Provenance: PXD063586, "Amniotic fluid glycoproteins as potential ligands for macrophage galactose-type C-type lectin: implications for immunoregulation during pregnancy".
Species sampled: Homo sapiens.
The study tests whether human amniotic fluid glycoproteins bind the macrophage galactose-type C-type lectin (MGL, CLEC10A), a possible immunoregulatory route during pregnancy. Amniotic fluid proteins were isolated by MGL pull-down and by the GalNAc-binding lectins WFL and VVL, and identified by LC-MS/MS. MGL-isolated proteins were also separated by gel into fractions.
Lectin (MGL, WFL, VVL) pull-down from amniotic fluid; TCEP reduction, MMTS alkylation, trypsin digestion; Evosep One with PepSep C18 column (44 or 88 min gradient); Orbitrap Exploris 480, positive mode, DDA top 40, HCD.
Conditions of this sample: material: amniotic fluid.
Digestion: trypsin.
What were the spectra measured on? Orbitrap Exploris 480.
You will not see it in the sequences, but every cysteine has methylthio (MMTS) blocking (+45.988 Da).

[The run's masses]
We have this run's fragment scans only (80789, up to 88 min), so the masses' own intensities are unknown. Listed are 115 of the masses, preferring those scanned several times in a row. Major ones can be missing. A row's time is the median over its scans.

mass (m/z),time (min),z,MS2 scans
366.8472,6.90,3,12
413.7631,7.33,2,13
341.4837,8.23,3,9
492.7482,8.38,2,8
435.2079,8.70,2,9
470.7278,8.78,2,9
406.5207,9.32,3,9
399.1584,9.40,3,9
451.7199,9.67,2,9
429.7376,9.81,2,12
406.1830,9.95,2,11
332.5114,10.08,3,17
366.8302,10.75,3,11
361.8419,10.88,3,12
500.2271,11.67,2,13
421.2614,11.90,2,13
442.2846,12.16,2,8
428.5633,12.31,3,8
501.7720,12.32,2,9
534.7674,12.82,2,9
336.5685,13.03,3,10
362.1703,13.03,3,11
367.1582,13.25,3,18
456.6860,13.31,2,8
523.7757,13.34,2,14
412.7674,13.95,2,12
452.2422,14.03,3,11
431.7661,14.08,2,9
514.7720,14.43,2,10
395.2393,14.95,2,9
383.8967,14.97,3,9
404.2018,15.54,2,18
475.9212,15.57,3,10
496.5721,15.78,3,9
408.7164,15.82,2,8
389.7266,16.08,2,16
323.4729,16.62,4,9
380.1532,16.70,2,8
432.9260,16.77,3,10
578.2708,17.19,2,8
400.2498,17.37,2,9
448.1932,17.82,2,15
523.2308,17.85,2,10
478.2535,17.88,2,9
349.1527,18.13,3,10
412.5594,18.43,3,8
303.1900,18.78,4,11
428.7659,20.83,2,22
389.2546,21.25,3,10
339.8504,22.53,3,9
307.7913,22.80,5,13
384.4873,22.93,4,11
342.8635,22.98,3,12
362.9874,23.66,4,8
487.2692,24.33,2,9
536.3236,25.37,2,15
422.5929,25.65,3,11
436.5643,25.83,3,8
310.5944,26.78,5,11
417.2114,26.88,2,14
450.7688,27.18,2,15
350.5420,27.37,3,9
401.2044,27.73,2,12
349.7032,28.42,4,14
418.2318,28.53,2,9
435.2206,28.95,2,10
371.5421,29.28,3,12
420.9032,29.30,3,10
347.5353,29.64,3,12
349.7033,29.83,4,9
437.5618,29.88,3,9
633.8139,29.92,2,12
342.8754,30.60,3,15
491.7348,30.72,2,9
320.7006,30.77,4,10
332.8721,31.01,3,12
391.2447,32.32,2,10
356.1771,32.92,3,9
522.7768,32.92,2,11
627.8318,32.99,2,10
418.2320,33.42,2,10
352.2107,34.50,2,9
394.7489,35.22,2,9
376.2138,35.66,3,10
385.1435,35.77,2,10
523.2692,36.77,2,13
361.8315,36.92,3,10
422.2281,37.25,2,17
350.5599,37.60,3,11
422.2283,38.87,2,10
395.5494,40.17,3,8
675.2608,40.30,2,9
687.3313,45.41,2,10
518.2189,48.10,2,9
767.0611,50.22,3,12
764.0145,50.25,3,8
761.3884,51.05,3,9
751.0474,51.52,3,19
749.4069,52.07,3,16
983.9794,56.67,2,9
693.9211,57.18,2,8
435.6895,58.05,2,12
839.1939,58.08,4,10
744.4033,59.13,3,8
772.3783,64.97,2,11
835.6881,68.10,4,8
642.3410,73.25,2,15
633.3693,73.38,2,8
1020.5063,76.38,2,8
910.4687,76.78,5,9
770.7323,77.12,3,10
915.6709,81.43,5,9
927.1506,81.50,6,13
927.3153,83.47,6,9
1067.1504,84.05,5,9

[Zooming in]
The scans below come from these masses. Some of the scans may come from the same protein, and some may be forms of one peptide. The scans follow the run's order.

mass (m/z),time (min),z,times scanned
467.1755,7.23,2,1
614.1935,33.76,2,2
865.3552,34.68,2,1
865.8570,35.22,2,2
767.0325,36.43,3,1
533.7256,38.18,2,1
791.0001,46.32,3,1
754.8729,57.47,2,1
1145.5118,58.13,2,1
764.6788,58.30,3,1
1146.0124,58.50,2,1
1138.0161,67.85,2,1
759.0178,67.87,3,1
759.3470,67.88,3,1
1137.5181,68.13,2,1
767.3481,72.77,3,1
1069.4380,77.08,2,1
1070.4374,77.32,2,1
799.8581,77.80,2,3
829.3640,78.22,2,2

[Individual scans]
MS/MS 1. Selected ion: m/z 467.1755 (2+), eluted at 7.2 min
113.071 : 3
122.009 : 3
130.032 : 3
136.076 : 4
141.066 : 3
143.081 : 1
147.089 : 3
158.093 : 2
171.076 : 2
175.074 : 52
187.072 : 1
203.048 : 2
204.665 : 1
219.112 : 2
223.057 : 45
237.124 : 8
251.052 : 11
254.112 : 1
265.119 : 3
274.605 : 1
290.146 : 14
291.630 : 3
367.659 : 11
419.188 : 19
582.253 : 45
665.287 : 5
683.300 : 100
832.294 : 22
Fragment annotation: 290.146 is y2, 419.188 is y3, 582.253 is y4, 291.630 is y4++, 683.300 is y5, 832.294 is y6, 251.052 is b2, 158.093 is y1-NH3, 665.287 is y5-H2O, 223.057 is a2, 237.124 is TY-CO internal, 265.119 is TY internal, 136.076 is immonium Y
What it could be:
- TCTYEDR (very strong, 99%)
Protein: Mucin-5B (MUC5B, Q9HC84)

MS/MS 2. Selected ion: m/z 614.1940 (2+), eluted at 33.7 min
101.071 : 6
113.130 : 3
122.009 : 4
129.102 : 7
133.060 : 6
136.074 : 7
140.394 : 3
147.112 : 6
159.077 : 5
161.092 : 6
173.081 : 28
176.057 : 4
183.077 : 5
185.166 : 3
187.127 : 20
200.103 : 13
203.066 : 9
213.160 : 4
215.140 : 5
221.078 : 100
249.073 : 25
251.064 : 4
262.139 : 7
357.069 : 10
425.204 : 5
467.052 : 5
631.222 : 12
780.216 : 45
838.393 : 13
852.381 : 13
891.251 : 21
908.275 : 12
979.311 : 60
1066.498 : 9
Fragment annotation: 147.112 is y1, 262.139 is y2, 425.204 is y3, 631.222 is y5, 780.216 is y6, 908.275 is y7, 979.311 is y8, 249.073 is b2, 129.102 is y1-H2O, 891.251 is y7-NH3, 122.009 is a1, 221.078 is a2, 200.103 is AQ internal, 101.071 is immonium Q, 136.074 is immonium Y
What it could be:
- CVAQCGCYDK (very strong, 99%)
Protein: Mucin-5B (MUC5B, Q9HC84)

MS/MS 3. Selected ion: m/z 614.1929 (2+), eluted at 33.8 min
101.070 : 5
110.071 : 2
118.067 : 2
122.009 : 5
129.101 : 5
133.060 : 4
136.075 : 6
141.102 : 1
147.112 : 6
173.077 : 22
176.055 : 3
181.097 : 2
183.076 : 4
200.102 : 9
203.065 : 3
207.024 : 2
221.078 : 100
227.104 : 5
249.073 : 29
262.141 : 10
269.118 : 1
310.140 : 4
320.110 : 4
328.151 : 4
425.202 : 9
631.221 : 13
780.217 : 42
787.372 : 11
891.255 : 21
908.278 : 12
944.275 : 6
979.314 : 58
Same precursor as scan 2 and at about the same time. Shared peaks include scan 2's b2, y1, y2, y3, y5, y6, y7 and y8.
Fragment annotation: 147.112 is y1, 262.141 is y2, 425.202 is y3, 631.221 is y5, 780.217 is y6, 908.278 is y7, 979.314 is y8, 249.073 is b2, 320.110 is b3, 129.101 is y1-H2O, 891.255 is y7-NH3, 122.009 is a1, 221.078 is a2, 200.102 is AQ internal, 207.024 is CG internal, 101.070 is immonium Q, 136.075 is immonium Y
What it could be:
- CVAQCGCYDK (very strong, 99%)
Protein: Mucin-5B (MUC5B, Q9HC84)

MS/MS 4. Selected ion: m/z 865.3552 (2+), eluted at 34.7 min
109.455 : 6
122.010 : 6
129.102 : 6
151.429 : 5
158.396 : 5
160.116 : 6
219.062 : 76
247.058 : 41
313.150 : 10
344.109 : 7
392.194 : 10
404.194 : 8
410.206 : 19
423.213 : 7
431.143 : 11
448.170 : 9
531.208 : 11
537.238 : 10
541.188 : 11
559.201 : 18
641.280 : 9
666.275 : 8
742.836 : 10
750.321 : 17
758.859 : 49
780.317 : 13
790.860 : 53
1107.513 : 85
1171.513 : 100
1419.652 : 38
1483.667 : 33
Fragment annotation: 537.238 is y4, 666.275 is y5, 780.317 is y6, 1171.513 is y9, 1483.667 is y12, 790.860 is y13++, 247.058 is b2, 344.109 is b3, 431.143 is b4, 559.201 is b5, 129.102 is y1-H2O, 404.194 is y3-H2O, 1107.513 is y9-CH4SO, 641.280 is y10-H2O++, 1419.652 is y12-CH4SO, 758.859 is y13-CH4SO++, 541.188 is b5-H2O, 122.010 is a1, 219.062 is a2, 531.208 is a5, 313.150 is PSQ internal, 410.206 is PPSQ internal
What it could be:
- CPPSQPFFNEDQM(ox)K (very strong, 99%)
Protein: Mucin-5B (MUC5B, Q9HC84)

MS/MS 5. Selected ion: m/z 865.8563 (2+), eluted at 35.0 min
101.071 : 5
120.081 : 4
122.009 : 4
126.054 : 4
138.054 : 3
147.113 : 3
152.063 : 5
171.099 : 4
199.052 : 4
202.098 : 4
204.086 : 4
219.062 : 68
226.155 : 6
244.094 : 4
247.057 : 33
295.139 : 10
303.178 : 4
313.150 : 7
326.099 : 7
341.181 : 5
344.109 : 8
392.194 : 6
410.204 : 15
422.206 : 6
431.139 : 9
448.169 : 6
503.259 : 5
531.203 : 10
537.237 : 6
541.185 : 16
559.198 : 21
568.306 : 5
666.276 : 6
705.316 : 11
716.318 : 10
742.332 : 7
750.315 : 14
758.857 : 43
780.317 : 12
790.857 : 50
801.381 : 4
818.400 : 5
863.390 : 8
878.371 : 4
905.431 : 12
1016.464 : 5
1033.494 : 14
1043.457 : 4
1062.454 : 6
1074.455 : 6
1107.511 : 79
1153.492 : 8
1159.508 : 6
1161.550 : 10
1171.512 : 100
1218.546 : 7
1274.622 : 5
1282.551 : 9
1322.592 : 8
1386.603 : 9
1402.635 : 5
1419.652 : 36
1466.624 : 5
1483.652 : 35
Fragment annotation: 147.113 is y1, 422.206 is y3, 537.237 is y4, 666.276 is y5, 780.317 is y6, 1074.455 is y8, 1171.512 is y9, 1386.603 is y11, 1483.652 is y12, 742.332 is y12++, 790.857 is y13++, 247.057 is b2, 344.109 is b3, 431.139 is b4, 559.198 is b5, 716.318 is y6-CH4SO, 863.390 is y7-CH4SO, 1107.511 is y9-CH4SO, 1153.492 is y9-H2O, 1282.551 is y10-NH3, 1322.592 is y11-CH4SO, 1419.652 is y12-CH4SO, 1466.624 is y12-NH3, 758.857 is y13-CH4SO++, 326.099 is b3-H2O, 541.185 is b5-H2O, 122.009 is a1, 219.062 is a2, 531.203 is a5, 244.094 is NE internal, 295.139 is PSQ-H2O internal, 313.150 is PSQ internal, 392.194 is PFF internal, 410.204 is PPSQ internal, 101.071 is immonium Q, 120.081 is immonium F
What it could be:
- CPPSQPFFNEDQM(ox)K as its M+1 isotope (very strong, 99%)
Protein: Mucin-5B (MUC5B, Q9HC84)

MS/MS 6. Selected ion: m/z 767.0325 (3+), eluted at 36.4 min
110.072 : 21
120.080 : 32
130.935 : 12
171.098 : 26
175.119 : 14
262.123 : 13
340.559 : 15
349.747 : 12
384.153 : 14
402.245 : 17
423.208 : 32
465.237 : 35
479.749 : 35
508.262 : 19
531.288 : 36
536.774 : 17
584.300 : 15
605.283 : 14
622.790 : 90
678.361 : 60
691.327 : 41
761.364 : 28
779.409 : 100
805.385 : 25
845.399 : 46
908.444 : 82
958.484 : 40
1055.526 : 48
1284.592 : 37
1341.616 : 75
Fragment annotation: 175.119 is y1, 402.245 is y3, 531.288 is y4, 678.361 is y5, 779.409 is y6, 908.444 is y7, 1055.526 is y8, 1284.592 is y11, 1341.616 is y12, 465.237 is b4, 691.327 is b6, 845.399 is b8, 423.208 is b8++, 958.484 is b9, 479.749 is b9++, 508.262 is b10++, 536.774 is b11++, 622.790 is b13++, 605.283 is y10-H2O++, 761.364 is p-NH3+++, 110.072 is immonium H, 120.080 is immonium F
What it could be:
- NGHRPEPGLGGGDFETFENLR (very strong, 99%)
Protein: Mucin-5B (MUC5B, Q9HC84)

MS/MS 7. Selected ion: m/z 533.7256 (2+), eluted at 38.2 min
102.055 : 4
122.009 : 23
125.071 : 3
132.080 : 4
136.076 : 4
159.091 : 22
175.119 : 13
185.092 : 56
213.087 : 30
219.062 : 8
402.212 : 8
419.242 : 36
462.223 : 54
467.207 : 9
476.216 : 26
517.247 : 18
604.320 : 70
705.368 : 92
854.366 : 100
Fragment annotation: 175.119 is y1, 419.242 is y3, 604.320 is y5, 705.368 is y6, 854.366 is y7, 476.216 is y8++, 213.087 is b2, 402.212 is y3-NH3, 467.207 is y8-H2O++, 185.092 is a2
What it could be:
- DPCTANPFR (very strong, 99%)
Protein: Mucin-5B (MUC5B, Q9HC84) (or a close relative)

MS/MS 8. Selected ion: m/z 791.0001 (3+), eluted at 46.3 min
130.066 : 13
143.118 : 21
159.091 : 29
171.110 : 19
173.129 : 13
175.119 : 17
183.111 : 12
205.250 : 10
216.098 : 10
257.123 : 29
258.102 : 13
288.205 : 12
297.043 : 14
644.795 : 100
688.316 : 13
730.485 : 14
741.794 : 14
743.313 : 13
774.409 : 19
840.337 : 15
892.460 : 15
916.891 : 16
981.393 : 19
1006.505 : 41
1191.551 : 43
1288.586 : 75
Fragment annotation: 175.119 is y1, 288.205 is y2, 981.393 is y7, 1191.551 is y9, 1288.586 is y10, 644.795 is y10++, 688.316 is y11++, 916.891 is y15++, 171.110 is b2, 143.118 is a2, 216.098 is SQ internal, 257.123 is QQ internal
What it could be:
- GLM(ox)CANSQQSPPLCHDYELR as its M+1 isotope (strong, 90%)
Protein: Mucin-5B (MUC5B, Q9HC84)

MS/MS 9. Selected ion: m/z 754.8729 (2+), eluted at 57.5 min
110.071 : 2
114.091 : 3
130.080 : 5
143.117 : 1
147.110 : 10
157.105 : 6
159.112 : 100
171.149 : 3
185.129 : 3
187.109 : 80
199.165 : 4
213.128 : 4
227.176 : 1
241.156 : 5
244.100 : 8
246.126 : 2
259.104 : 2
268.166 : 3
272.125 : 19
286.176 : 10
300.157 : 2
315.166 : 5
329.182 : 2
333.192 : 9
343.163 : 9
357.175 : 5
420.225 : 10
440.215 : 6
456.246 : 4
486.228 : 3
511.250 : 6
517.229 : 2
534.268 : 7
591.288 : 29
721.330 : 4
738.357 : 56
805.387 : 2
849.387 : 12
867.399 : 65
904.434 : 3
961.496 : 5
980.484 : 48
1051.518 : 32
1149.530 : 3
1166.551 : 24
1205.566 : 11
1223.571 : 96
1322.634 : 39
Fragment annotation: 333.192 is y2, 420.225 is y3, 534.268 is y4, 591.288 is y5, 738.357 is y6, 867.399 is y7, 980.484 is y8, 1051.518 is y9, 1166.551 is y10, 1223.571 is y11, 1322.634 is y12, 187.109 is b2, 286.176 is b3, 721.330 is y6-NH3, 849.387 is y7-H2O, 1149.530 is y10-NH3, 1205.566 is y11-H2O, 268.166 is b3-H2O, 440.215 is b5-H2O, 511.250 is b6-H2O, 159.112 is a2, 185.129 is AL internal, 259.104 is GNS internal, 272.125 is VGD internal, 300.157 is DAL internal, 343.163 is VGDA internal, 357.175 is GDAL internal
What it could be:
- SVVGDALEFGNSWK (very strong, 99%)
Protein: Mucin-5B (MUC5B, Q9HC84)

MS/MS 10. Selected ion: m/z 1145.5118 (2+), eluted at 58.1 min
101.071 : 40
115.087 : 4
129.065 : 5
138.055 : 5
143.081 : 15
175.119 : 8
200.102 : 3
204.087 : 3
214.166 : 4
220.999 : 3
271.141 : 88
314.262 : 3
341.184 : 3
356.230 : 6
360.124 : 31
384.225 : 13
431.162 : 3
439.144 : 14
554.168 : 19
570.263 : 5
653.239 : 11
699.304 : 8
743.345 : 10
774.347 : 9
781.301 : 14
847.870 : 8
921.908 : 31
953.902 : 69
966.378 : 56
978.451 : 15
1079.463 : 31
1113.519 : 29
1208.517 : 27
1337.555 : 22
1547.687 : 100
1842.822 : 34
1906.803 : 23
Fragment annotation: 175.119 is y1, 439.144 is y3, 554.168 is y4, 653.239 is y5, 781.301 is y6, 966.378 is y8, 1079.463 is y9, 1208.517 is y10, 1337.555 is y11, 1547.687 is y13, 774.347 is y13++, 847.870 is y14++, 1906.803 is y16, 953.902 is y16++, 143.081 is b2, 271.141 is b3, 384.225 is b4, 743.345 is b7, 921.908 is y16-CH4SO++, 115.087 is a2, 356.230 is a4, 1113.519 is p-CH4SO++, 200.102 is AQ internal, 360.124 is PDM(ox) internal, 570.263 is PDM(ox)PL internal, 699.304 is PDM(ox)PLE internal, 101.071 is immonium Q
What it could be:
- AAQLPDM(ox)PLEELGQQVDCDR (very strong, 99%)
Protein: Mucin-5B (MUC5B, Q9HC84)

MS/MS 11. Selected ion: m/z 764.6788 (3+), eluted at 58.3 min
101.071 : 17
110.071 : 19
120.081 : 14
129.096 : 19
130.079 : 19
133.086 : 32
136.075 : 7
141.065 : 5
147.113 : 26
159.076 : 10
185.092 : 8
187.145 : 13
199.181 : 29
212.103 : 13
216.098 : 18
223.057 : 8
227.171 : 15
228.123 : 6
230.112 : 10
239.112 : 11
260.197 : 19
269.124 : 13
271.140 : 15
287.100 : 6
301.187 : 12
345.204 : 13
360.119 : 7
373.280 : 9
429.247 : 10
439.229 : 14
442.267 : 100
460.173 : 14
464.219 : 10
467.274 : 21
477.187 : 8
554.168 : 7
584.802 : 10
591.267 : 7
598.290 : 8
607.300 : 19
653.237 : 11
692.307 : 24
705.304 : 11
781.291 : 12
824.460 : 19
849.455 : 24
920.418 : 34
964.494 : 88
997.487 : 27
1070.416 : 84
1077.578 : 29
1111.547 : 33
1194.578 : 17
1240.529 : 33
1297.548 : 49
Fragment annotation: 554.168 is y4, 653.237 is y5, 781.291 is y6, 271.140 is b3, 101.071 is immonium Q
What it could be:
- AAQLPDM(ox)PLEELGQQVDCDR as its M+2 isotope (weak, 60%)
- anything else (weak, 40%)
Protein: Mucin-5B (MUC5B, Q9HC84), if the peptide is right

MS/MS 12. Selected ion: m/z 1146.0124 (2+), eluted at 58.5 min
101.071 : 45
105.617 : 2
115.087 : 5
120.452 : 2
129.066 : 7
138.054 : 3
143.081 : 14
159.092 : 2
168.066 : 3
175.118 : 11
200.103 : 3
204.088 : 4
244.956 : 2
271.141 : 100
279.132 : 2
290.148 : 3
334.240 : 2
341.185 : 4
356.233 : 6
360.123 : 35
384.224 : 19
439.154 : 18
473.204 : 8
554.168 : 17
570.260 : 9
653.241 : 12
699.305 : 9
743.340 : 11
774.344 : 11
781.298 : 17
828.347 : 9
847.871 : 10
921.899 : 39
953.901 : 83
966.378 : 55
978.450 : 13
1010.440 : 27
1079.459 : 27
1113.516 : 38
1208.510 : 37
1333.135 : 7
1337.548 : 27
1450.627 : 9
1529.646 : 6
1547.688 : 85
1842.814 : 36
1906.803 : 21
Fragment annotation: 175.118 is y1, 290.148 is y2, 554.168 is y4, 653.241 is y5, 781.298 is y6, 966.378 is y8, 1079.459 is y9, 1208.510 is y10, 1337.548 is y11, 1450.627 is y12, 1547.688 is y13, 774.344 is y13++, 847.871 is y14++, 1906.803 is y16, 953.901 is y16++, 1010.440 is y17++, 143.081 is b2, 271.141 is b3, 384.224 is b4, 743.340 is b7, 921.899 is y16-CH4SO++, 978.450 is y17-CH4SO++, 115.087 is a2, 1113.516 is p-CH4SO++, 200.103 is AQ internal, 360.123 is PDM(ox) internal, 473.204 is LPDM(ox) internal, 570.260 is PDM(ox)PL internal, 699.305 is PDM(ox)PLE internal, 101.071 is immonium Q
What it could be:
- AAQLPDM(ox)PLEELGQQVDCDR as its M+1 isotope (very strong, 99%)
Protein: Mucin-5B (MUC5B, Q9HC84)

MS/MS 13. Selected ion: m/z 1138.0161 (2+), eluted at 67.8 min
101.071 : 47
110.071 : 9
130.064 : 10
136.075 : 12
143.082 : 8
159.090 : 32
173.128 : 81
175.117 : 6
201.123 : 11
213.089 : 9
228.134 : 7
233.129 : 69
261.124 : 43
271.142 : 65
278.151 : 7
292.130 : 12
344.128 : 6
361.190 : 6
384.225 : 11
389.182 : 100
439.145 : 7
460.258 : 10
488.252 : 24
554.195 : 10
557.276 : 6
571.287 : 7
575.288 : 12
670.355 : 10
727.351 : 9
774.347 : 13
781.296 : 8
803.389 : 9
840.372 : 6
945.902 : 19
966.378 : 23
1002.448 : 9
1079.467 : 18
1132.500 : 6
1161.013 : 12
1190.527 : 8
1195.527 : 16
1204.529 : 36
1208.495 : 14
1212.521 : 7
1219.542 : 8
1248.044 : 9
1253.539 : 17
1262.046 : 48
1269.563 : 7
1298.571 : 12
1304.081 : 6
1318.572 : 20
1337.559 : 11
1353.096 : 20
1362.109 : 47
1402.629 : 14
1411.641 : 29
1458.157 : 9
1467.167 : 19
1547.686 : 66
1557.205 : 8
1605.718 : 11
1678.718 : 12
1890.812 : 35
Fragment annotation: 175.117 is y1, 439.145 is y3, 781.296 is y6, 966.378 is y8, 1079.467 is y9, 1208.495 is y10, 1337.559 is y11, 1547.686 is y13, 774.347 is y13++, 1678.718 is y14, 1890.812 is y16, 945.902 is y16++, 1002.448 is y17++, 143.082 is b2, 271.142 is b3, 384.225 is b4, 727.351 is b7, 344.128 is PDM internal, 101.071 is immonium Q
What it could be:
- AAQLPDMPLEELGQQVDCDR as its M+1 isotope (very strong, 99%)
Protein: Mucin-5B (MUC5B, Q9HC84)

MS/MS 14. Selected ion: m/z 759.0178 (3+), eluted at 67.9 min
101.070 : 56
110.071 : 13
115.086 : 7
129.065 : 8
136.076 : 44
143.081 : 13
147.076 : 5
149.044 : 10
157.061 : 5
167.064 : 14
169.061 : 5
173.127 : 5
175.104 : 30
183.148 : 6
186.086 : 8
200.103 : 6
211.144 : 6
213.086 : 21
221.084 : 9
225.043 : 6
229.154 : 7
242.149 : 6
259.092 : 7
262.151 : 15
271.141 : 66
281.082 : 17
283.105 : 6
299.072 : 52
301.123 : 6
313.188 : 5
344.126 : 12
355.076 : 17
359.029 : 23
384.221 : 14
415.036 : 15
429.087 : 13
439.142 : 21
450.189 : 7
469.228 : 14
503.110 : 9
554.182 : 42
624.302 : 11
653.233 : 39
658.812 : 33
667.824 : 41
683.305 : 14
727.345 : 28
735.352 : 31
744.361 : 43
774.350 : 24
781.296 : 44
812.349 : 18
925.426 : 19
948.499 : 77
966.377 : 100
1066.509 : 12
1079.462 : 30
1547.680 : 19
Fragment annotation: 439.142 is y3, 653.233 is y5, 781.296 is y6, 966.377 is y8, 1079.462 is y9, 1547.680 is y13, 774.350 is y13++, 143.081 is b2, 271.141 is b3, 384.221 is b4, 727.345 is b7, 1066.509 is b10, 115.086 is a2, 313.188 is AQL internal, 344.126 is PDM internal, 469.228 is PLEE internal, 683.305 is PDMPLE internal, 101.070 is immonium Q
What it could be:
- AAQLPDMPLEELGQQVDCDR as its M+1 isotope (strong, 90%)
Protein: Mucin-5B (MUC5B, Q9HC84)

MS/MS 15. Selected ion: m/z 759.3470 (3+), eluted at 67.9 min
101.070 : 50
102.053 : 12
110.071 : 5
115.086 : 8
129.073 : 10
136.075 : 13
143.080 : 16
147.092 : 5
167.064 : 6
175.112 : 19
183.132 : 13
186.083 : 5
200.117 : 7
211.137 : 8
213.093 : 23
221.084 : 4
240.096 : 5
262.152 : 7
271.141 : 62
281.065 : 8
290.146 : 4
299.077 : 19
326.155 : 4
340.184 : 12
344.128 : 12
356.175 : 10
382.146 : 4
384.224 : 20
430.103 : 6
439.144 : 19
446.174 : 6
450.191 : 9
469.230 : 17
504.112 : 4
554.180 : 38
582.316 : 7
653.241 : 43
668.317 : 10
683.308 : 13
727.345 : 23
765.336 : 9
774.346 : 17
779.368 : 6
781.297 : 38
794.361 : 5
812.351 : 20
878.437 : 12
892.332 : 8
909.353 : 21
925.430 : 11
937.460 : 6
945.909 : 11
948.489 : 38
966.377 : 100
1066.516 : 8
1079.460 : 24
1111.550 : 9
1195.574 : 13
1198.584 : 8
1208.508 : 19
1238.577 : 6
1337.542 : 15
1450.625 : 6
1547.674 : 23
Fragment annotation: 290.146 is y2, 439.144 is y3, 554.180 is y4, 653.241 is y5, 781.297 is y6, 909.353 is y7, 966.377 is y8, 1079.460 is y9, 1208.508 is y10, 1337.542 is y11, 1450.625 is y12, 1547.674 is y13, 774.346 is y13++, 945.909 is y16++, 143.080 is b2, 271.141 is b3, 384.224 is b4, 727.345 is b7, 1066.516 is b10, 1195.574 is b11, 382.146 is y6-H2O++, 892.332 is y7-NH3, 446.174 is y7-H2O++, 765.336 is y13-H2O++, 115.086 is a2, 340.184 is PLE internal, 344.128 is PDM internal, 469.230 is PLEE internal, 582.316 is PLEEL internal, 683.308 is PDMPLE internal, 101.070 is immonium Q
What it could be:
- AAQLPDMPLEELGQQVDCDR as its M+2 isotope (very strong, 99%)
Protein: Mucin-5B (MUC5B, Q9HC84)

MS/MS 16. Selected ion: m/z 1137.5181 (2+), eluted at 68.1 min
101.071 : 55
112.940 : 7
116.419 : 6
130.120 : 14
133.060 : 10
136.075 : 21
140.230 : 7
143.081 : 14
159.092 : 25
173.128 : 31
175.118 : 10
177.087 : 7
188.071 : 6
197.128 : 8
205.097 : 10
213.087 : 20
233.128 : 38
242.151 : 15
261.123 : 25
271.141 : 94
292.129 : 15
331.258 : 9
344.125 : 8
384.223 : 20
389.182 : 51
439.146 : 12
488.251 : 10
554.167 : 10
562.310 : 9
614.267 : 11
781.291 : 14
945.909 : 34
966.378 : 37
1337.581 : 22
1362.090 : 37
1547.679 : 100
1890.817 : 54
Relative to scan 10, the neutral mass is about 15.99 Da lighter. The peaks in common include scan 10's b3, b4, y1, y3, y4, y6, y8 and y13. Moved by the same mass, divided by the ion's charge: scan 10's y16 to 1890.817, y16++ to 945.909.
Fragment annotation: 175.118 is y1, 439.146 is y3, 554.167 is y4, 781.291 is y6, 966.378 is y8, 1547.679 is y13, 1890.817 is y16, 945.909 is y16++, 143.081 is b2, 271.141 is b3, 384.223 is b4, 213.087 is PD internal, 242.151 is QL internal, 344.125 is PDM internal, 101.071 is immonium Q
What it could be:
- AAQLPDMPLEELGQQVDCDR (strong, 90%)
Protein: Mucin-5B (MUC5B, Q9HC84)

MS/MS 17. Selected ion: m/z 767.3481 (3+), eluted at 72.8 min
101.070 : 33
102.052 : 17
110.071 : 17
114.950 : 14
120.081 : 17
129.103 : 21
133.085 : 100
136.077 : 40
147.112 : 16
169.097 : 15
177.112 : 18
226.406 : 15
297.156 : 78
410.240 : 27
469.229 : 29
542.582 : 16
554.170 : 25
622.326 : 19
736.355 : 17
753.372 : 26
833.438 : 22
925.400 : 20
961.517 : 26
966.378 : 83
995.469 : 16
Fragment annotation: 554.170 is y4, 966.378 is y8, 169.097 is b2, 297.156 is b3, 410.240 is b4, 622.326 is b6, 469.229 is PLEE internal, 101.070 is immonium Q
What it could be:
- (+26)-AAQLPDMPLEELGQQVDCDR (weak, 40%)
- anything else (weak, 60%)
Protein: Mucin-5B (MUC5B, Q9HC84), if the peptide is right

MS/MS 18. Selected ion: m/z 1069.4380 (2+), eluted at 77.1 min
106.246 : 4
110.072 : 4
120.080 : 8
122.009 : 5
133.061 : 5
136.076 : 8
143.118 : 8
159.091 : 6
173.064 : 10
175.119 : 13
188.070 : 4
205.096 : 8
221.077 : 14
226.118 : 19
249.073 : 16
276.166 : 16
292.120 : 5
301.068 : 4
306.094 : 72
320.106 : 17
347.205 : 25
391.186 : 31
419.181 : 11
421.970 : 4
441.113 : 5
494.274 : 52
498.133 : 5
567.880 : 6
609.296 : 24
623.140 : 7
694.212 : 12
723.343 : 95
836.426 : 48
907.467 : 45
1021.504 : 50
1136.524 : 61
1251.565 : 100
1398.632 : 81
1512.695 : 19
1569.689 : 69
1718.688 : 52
Fragment annotation: 175.119 is y1, 276.166 is y2, 347.205 is y3, 494.274 is y4, 609.296 is y5, 723.343 is y6, 836.426 is y7, 907.467 is y8, 1021.504 is y9, 1136.524 is y10, 1251.565 is y11, 1398.632 is y12, 1512.695 is y13, 1569.689 is y14, 1718.688 is y15, 249.073 is b2, 306.094 is b3, 419.181 is b4, 221.077 is a2, 391.186 is a4, 120.080 is immonium F
What it could be:
- VCGLCGNFDDNAINDFATR as its M+1 isotope (very strong, 99%)
Protein: Mucin-5B (MUC5B, Q9HC84)

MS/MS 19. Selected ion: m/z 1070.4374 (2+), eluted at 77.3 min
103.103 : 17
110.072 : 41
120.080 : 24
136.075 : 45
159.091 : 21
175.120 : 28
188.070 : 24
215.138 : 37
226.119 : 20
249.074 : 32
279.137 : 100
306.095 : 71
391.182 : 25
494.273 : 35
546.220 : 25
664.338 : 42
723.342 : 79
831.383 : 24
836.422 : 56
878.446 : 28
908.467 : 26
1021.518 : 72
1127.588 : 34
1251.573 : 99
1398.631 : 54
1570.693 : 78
Fragment annotation: 175.120 is y1, 494.273 is y4, 723.342 is y6, 836.422 is y7, 1021.518 is y9, 1251.573 is y11, 1398.631 is y12, 249.074 is b2, 306.095 is b3, 120.080 is immonium F
What it could be:
- VCGLCGNFDDNAINDFATR as its M+3 isotope (moderate, 65%)
- VCGLCGN(deam)FDDNAINDFATR as its M+2 isotope (very weak, 35%)
The extra dalton could be deamidation or an isotope peak.
Protein: Mucin-5B (MUC5B, Q9HC84)

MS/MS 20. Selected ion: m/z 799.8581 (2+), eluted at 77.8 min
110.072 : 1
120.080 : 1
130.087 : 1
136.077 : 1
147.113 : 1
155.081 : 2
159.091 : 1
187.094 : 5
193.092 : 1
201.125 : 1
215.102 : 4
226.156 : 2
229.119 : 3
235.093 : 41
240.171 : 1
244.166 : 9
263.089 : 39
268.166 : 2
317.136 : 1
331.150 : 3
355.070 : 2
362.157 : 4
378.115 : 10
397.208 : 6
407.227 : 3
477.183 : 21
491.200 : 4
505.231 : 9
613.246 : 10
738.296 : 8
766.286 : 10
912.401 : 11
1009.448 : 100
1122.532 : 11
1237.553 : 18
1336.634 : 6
Fragment annotation: 147.113 is y1, 244.166 is y2, 407.227 is y3, 613.246 is y5, 912.401 is y8, 1009.448 is y9, 505.231 is y9++, 1122.532 is y10, 1237.553 is y11, 1336.634 is y12, 263.089 is b2, 362.157 is b3, 477.183 is b4, 130.087 is y1-NH3, 226.156 is y2-H2O, 235.093 is a2, 155.081 is PG internal, 201.125 is DL-CO internal, 215.102 is VD internal, 229.119 is DL internal, 268.166 is LPG internal, 397.208 is PGLE internal, 136.077 is immonium Y
What it could be:
- CLVDLPGLEGCYPK (very strong, 99%)
Protein: Mucin-5B (MUC5B, Q9HC84)

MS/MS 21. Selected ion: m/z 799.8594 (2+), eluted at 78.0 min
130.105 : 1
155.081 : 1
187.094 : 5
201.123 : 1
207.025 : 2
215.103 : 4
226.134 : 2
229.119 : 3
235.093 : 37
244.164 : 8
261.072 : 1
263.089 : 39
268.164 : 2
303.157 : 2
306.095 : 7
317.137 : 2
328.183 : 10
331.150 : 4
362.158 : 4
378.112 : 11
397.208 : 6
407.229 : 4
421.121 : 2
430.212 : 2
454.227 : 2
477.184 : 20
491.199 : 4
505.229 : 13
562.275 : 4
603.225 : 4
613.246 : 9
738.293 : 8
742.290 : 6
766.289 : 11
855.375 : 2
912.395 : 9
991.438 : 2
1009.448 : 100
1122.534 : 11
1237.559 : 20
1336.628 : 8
Same precursor as scan 20 and at about the same time. Recurring here: scan 20's y3, y5, y8, y9, y9++, y10, y11 and y12.
Fragment annotation: 244.164 is y2, 407.229 is y3, 613.246 is y5, 742.290 is y6, 855.375 is y7, 912.395 is y8, 1009.448 is y9, 505.229 is y9++, 1122.534 is y10, 1237.559 is y11, 1336.628 is y12, 263.089 is b2, 362.158 is b3, 477.184 is b4, 991.438 is y9-H2O, 235.093 is a2, 155.081 is PG internal, 201.123 is DL-CO internal, 207.025 is GC internal, 215.103 is VD internal, 229.119 is DL internal, 268.164 is LPG internal, 397.208 is PGLE internal, 454.227 is PGLEG internal, 603.225 is PGLEGC internal
What it could be:
- CLVDLPGLEGCYPK (very strong, 99%)
Protein: Mucin-5B (MUC5B, Q9HC84)

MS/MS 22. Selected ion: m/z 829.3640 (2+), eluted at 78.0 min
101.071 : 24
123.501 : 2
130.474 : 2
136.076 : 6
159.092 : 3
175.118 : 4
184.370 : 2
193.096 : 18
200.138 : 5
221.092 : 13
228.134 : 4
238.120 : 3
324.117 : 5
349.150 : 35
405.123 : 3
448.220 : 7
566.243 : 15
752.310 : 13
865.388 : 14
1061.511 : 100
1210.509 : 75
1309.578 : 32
Fragment annotation: 175.118 is y1, 324.117 is y2, 566.243 is y4, 752.310 is y6, 865.388 is y7, 1061.511 is y9, 1210.509 is y10, 1309.578 is y11, 221.092 is b2, 349.150 is b3, 448.220 is b4, 193.096 is a2, 200.138 is QV-CO internal, 228.134 is QV internal, 101.071 is immonium Q, 136.076 is immonium Y
What it could be:
- GYQVCPVLADIECR (very strong, 99%)
Protein: Mucin-5B (MUC5B, Q9HC84)

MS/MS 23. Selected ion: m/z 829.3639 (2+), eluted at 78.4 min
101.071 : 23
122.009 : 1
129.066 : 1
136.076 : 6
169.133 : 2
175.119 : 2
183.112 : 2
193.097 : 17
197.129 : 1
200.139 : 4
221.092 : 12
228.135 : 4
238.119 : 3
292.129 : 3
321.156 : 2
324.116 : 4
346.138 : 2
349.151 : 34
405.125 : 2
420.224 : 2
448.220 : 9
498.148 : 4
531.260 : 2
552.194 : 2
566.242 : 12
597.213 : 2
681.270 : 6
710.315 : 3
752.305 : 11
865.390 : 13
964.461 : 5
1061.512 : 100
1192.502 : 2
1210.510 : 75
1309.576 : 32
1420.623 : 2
The same precursor as scan 22 and at about the same time. The peaks in common include scan 22's y1, y2, y4, y6, y7, y9, y10 and y11.
Fragment annotation: 175.119 is y1, 324.116 is y2, 566.242 is y4, 681.270 is y5, 752.305 is y6, 865.390 is y7, 964.461 is y8, 1061.512 is y9, 531.260 is y9++, 1210.510 is y10, 1309.576 is y11, 221.092 is b2, 349.151 is b3, 448.220 is b4, 597.213 is b5, 1192.502 is y10-H2O, 1420.623 is y12-NH3, 710.315 is y12-H2O++, 193.097 is a2, 321.156 is a3, 420.224 is a4, 169.133 is PV-CO internal, 197.129 is PV internal, 200.139 is QV-CO internal, 228.135 is QV internal, 292.129 is YQ internal, 101.071 is immonium Q, 136.076 is immonium Y
What it could be:
- GYQVCPVLADIECR (very strong, 99%)
Protein: Mucin-5B (MUC5B, Q9HC84)

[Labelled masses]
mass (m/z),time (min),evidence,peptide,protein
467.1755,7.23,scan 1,TCTYEDR,MUC5B
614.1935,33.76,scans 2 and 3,CVAQCGCYDK,MUC5B
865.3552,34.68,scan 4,CPPSQPFFNEDQM(ox)K,MUC5B
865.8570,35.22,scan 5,CPPSQPFFNEDQM(ox)K as its M+1 isotope,MUC5B
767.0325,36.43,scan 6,NGHRPEPGLGGGDFETFENLR,MUC5B
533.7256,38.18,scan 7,DPCTANPFR,MUC5B (or a close relative)
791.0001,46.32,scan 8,GLM(ox)CANSQQSPPLCHDYELR as its M+1 isotope,MUC5B
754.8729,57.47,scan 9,SVVGDALEFGNSWK,MUC5B
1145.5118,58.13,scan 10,AAQLPDM(ox)PLEELGQQVDCDR,MUC5B
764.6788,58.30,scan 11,AAQLPDM(ox)PLEELGQQVDCDR as its M+2 isotope (uncertain),"MUC5B, if the peptide is right"
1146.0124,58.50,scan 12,AAQLPDM(ox)PLEELGQQVDCDR as its M+1 isotope,MUC5B
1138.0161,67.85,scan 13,AAQLPDMPLEELGQQVDCDR as its M+1 isotope,MUC5B
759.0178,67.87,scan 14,AAQLPDMPLEELGQQVDCDR as its M+1 isotope,MUC5B
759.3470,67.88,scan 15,AAQLPDMPLEELGQQVDCDR as its M+2 isotope,MUC5B
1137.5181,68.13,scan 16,AAQLPDMPLEELGQQVDCDR,MUC5B
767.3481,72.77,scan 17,(+26)-AAQLPDMPLEELGQQVDCDR (only a guess),"MUC5B, if the peptide is right"
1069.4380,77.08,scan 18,VCGLCGNFDDNAINDFATR as its M+1 isotope,MUC5B
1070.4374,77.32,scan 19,VCGLCGNFDDNAINDFATR as its M+3 isotope (uncertain),MUC5B
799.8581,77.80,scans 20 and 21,CLVDLPGLEGCYPK,MUC5B
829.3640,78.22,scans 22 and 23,GYQVCPVLADIECR,MUC5B

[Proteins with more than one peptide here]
- Scans 1, 2, 3, 4, 5, 6, 7, 8, 9, 10, 12, 13, 14, 15, 16, 18, 19, 20, 21, 22 and 23: 11 peptides of Mucin-5B (MUC5B, Q9HC84). These scans cover residues 1022-1040, 1043-1056, 1069-1077, 1186-1223, 1260-1266, 1345-1365, 1368-1401 and 1404-1423 of its 5762 residues. 1 of the peptides could also come from a close relative. Scans 11 and 17 may belong here too.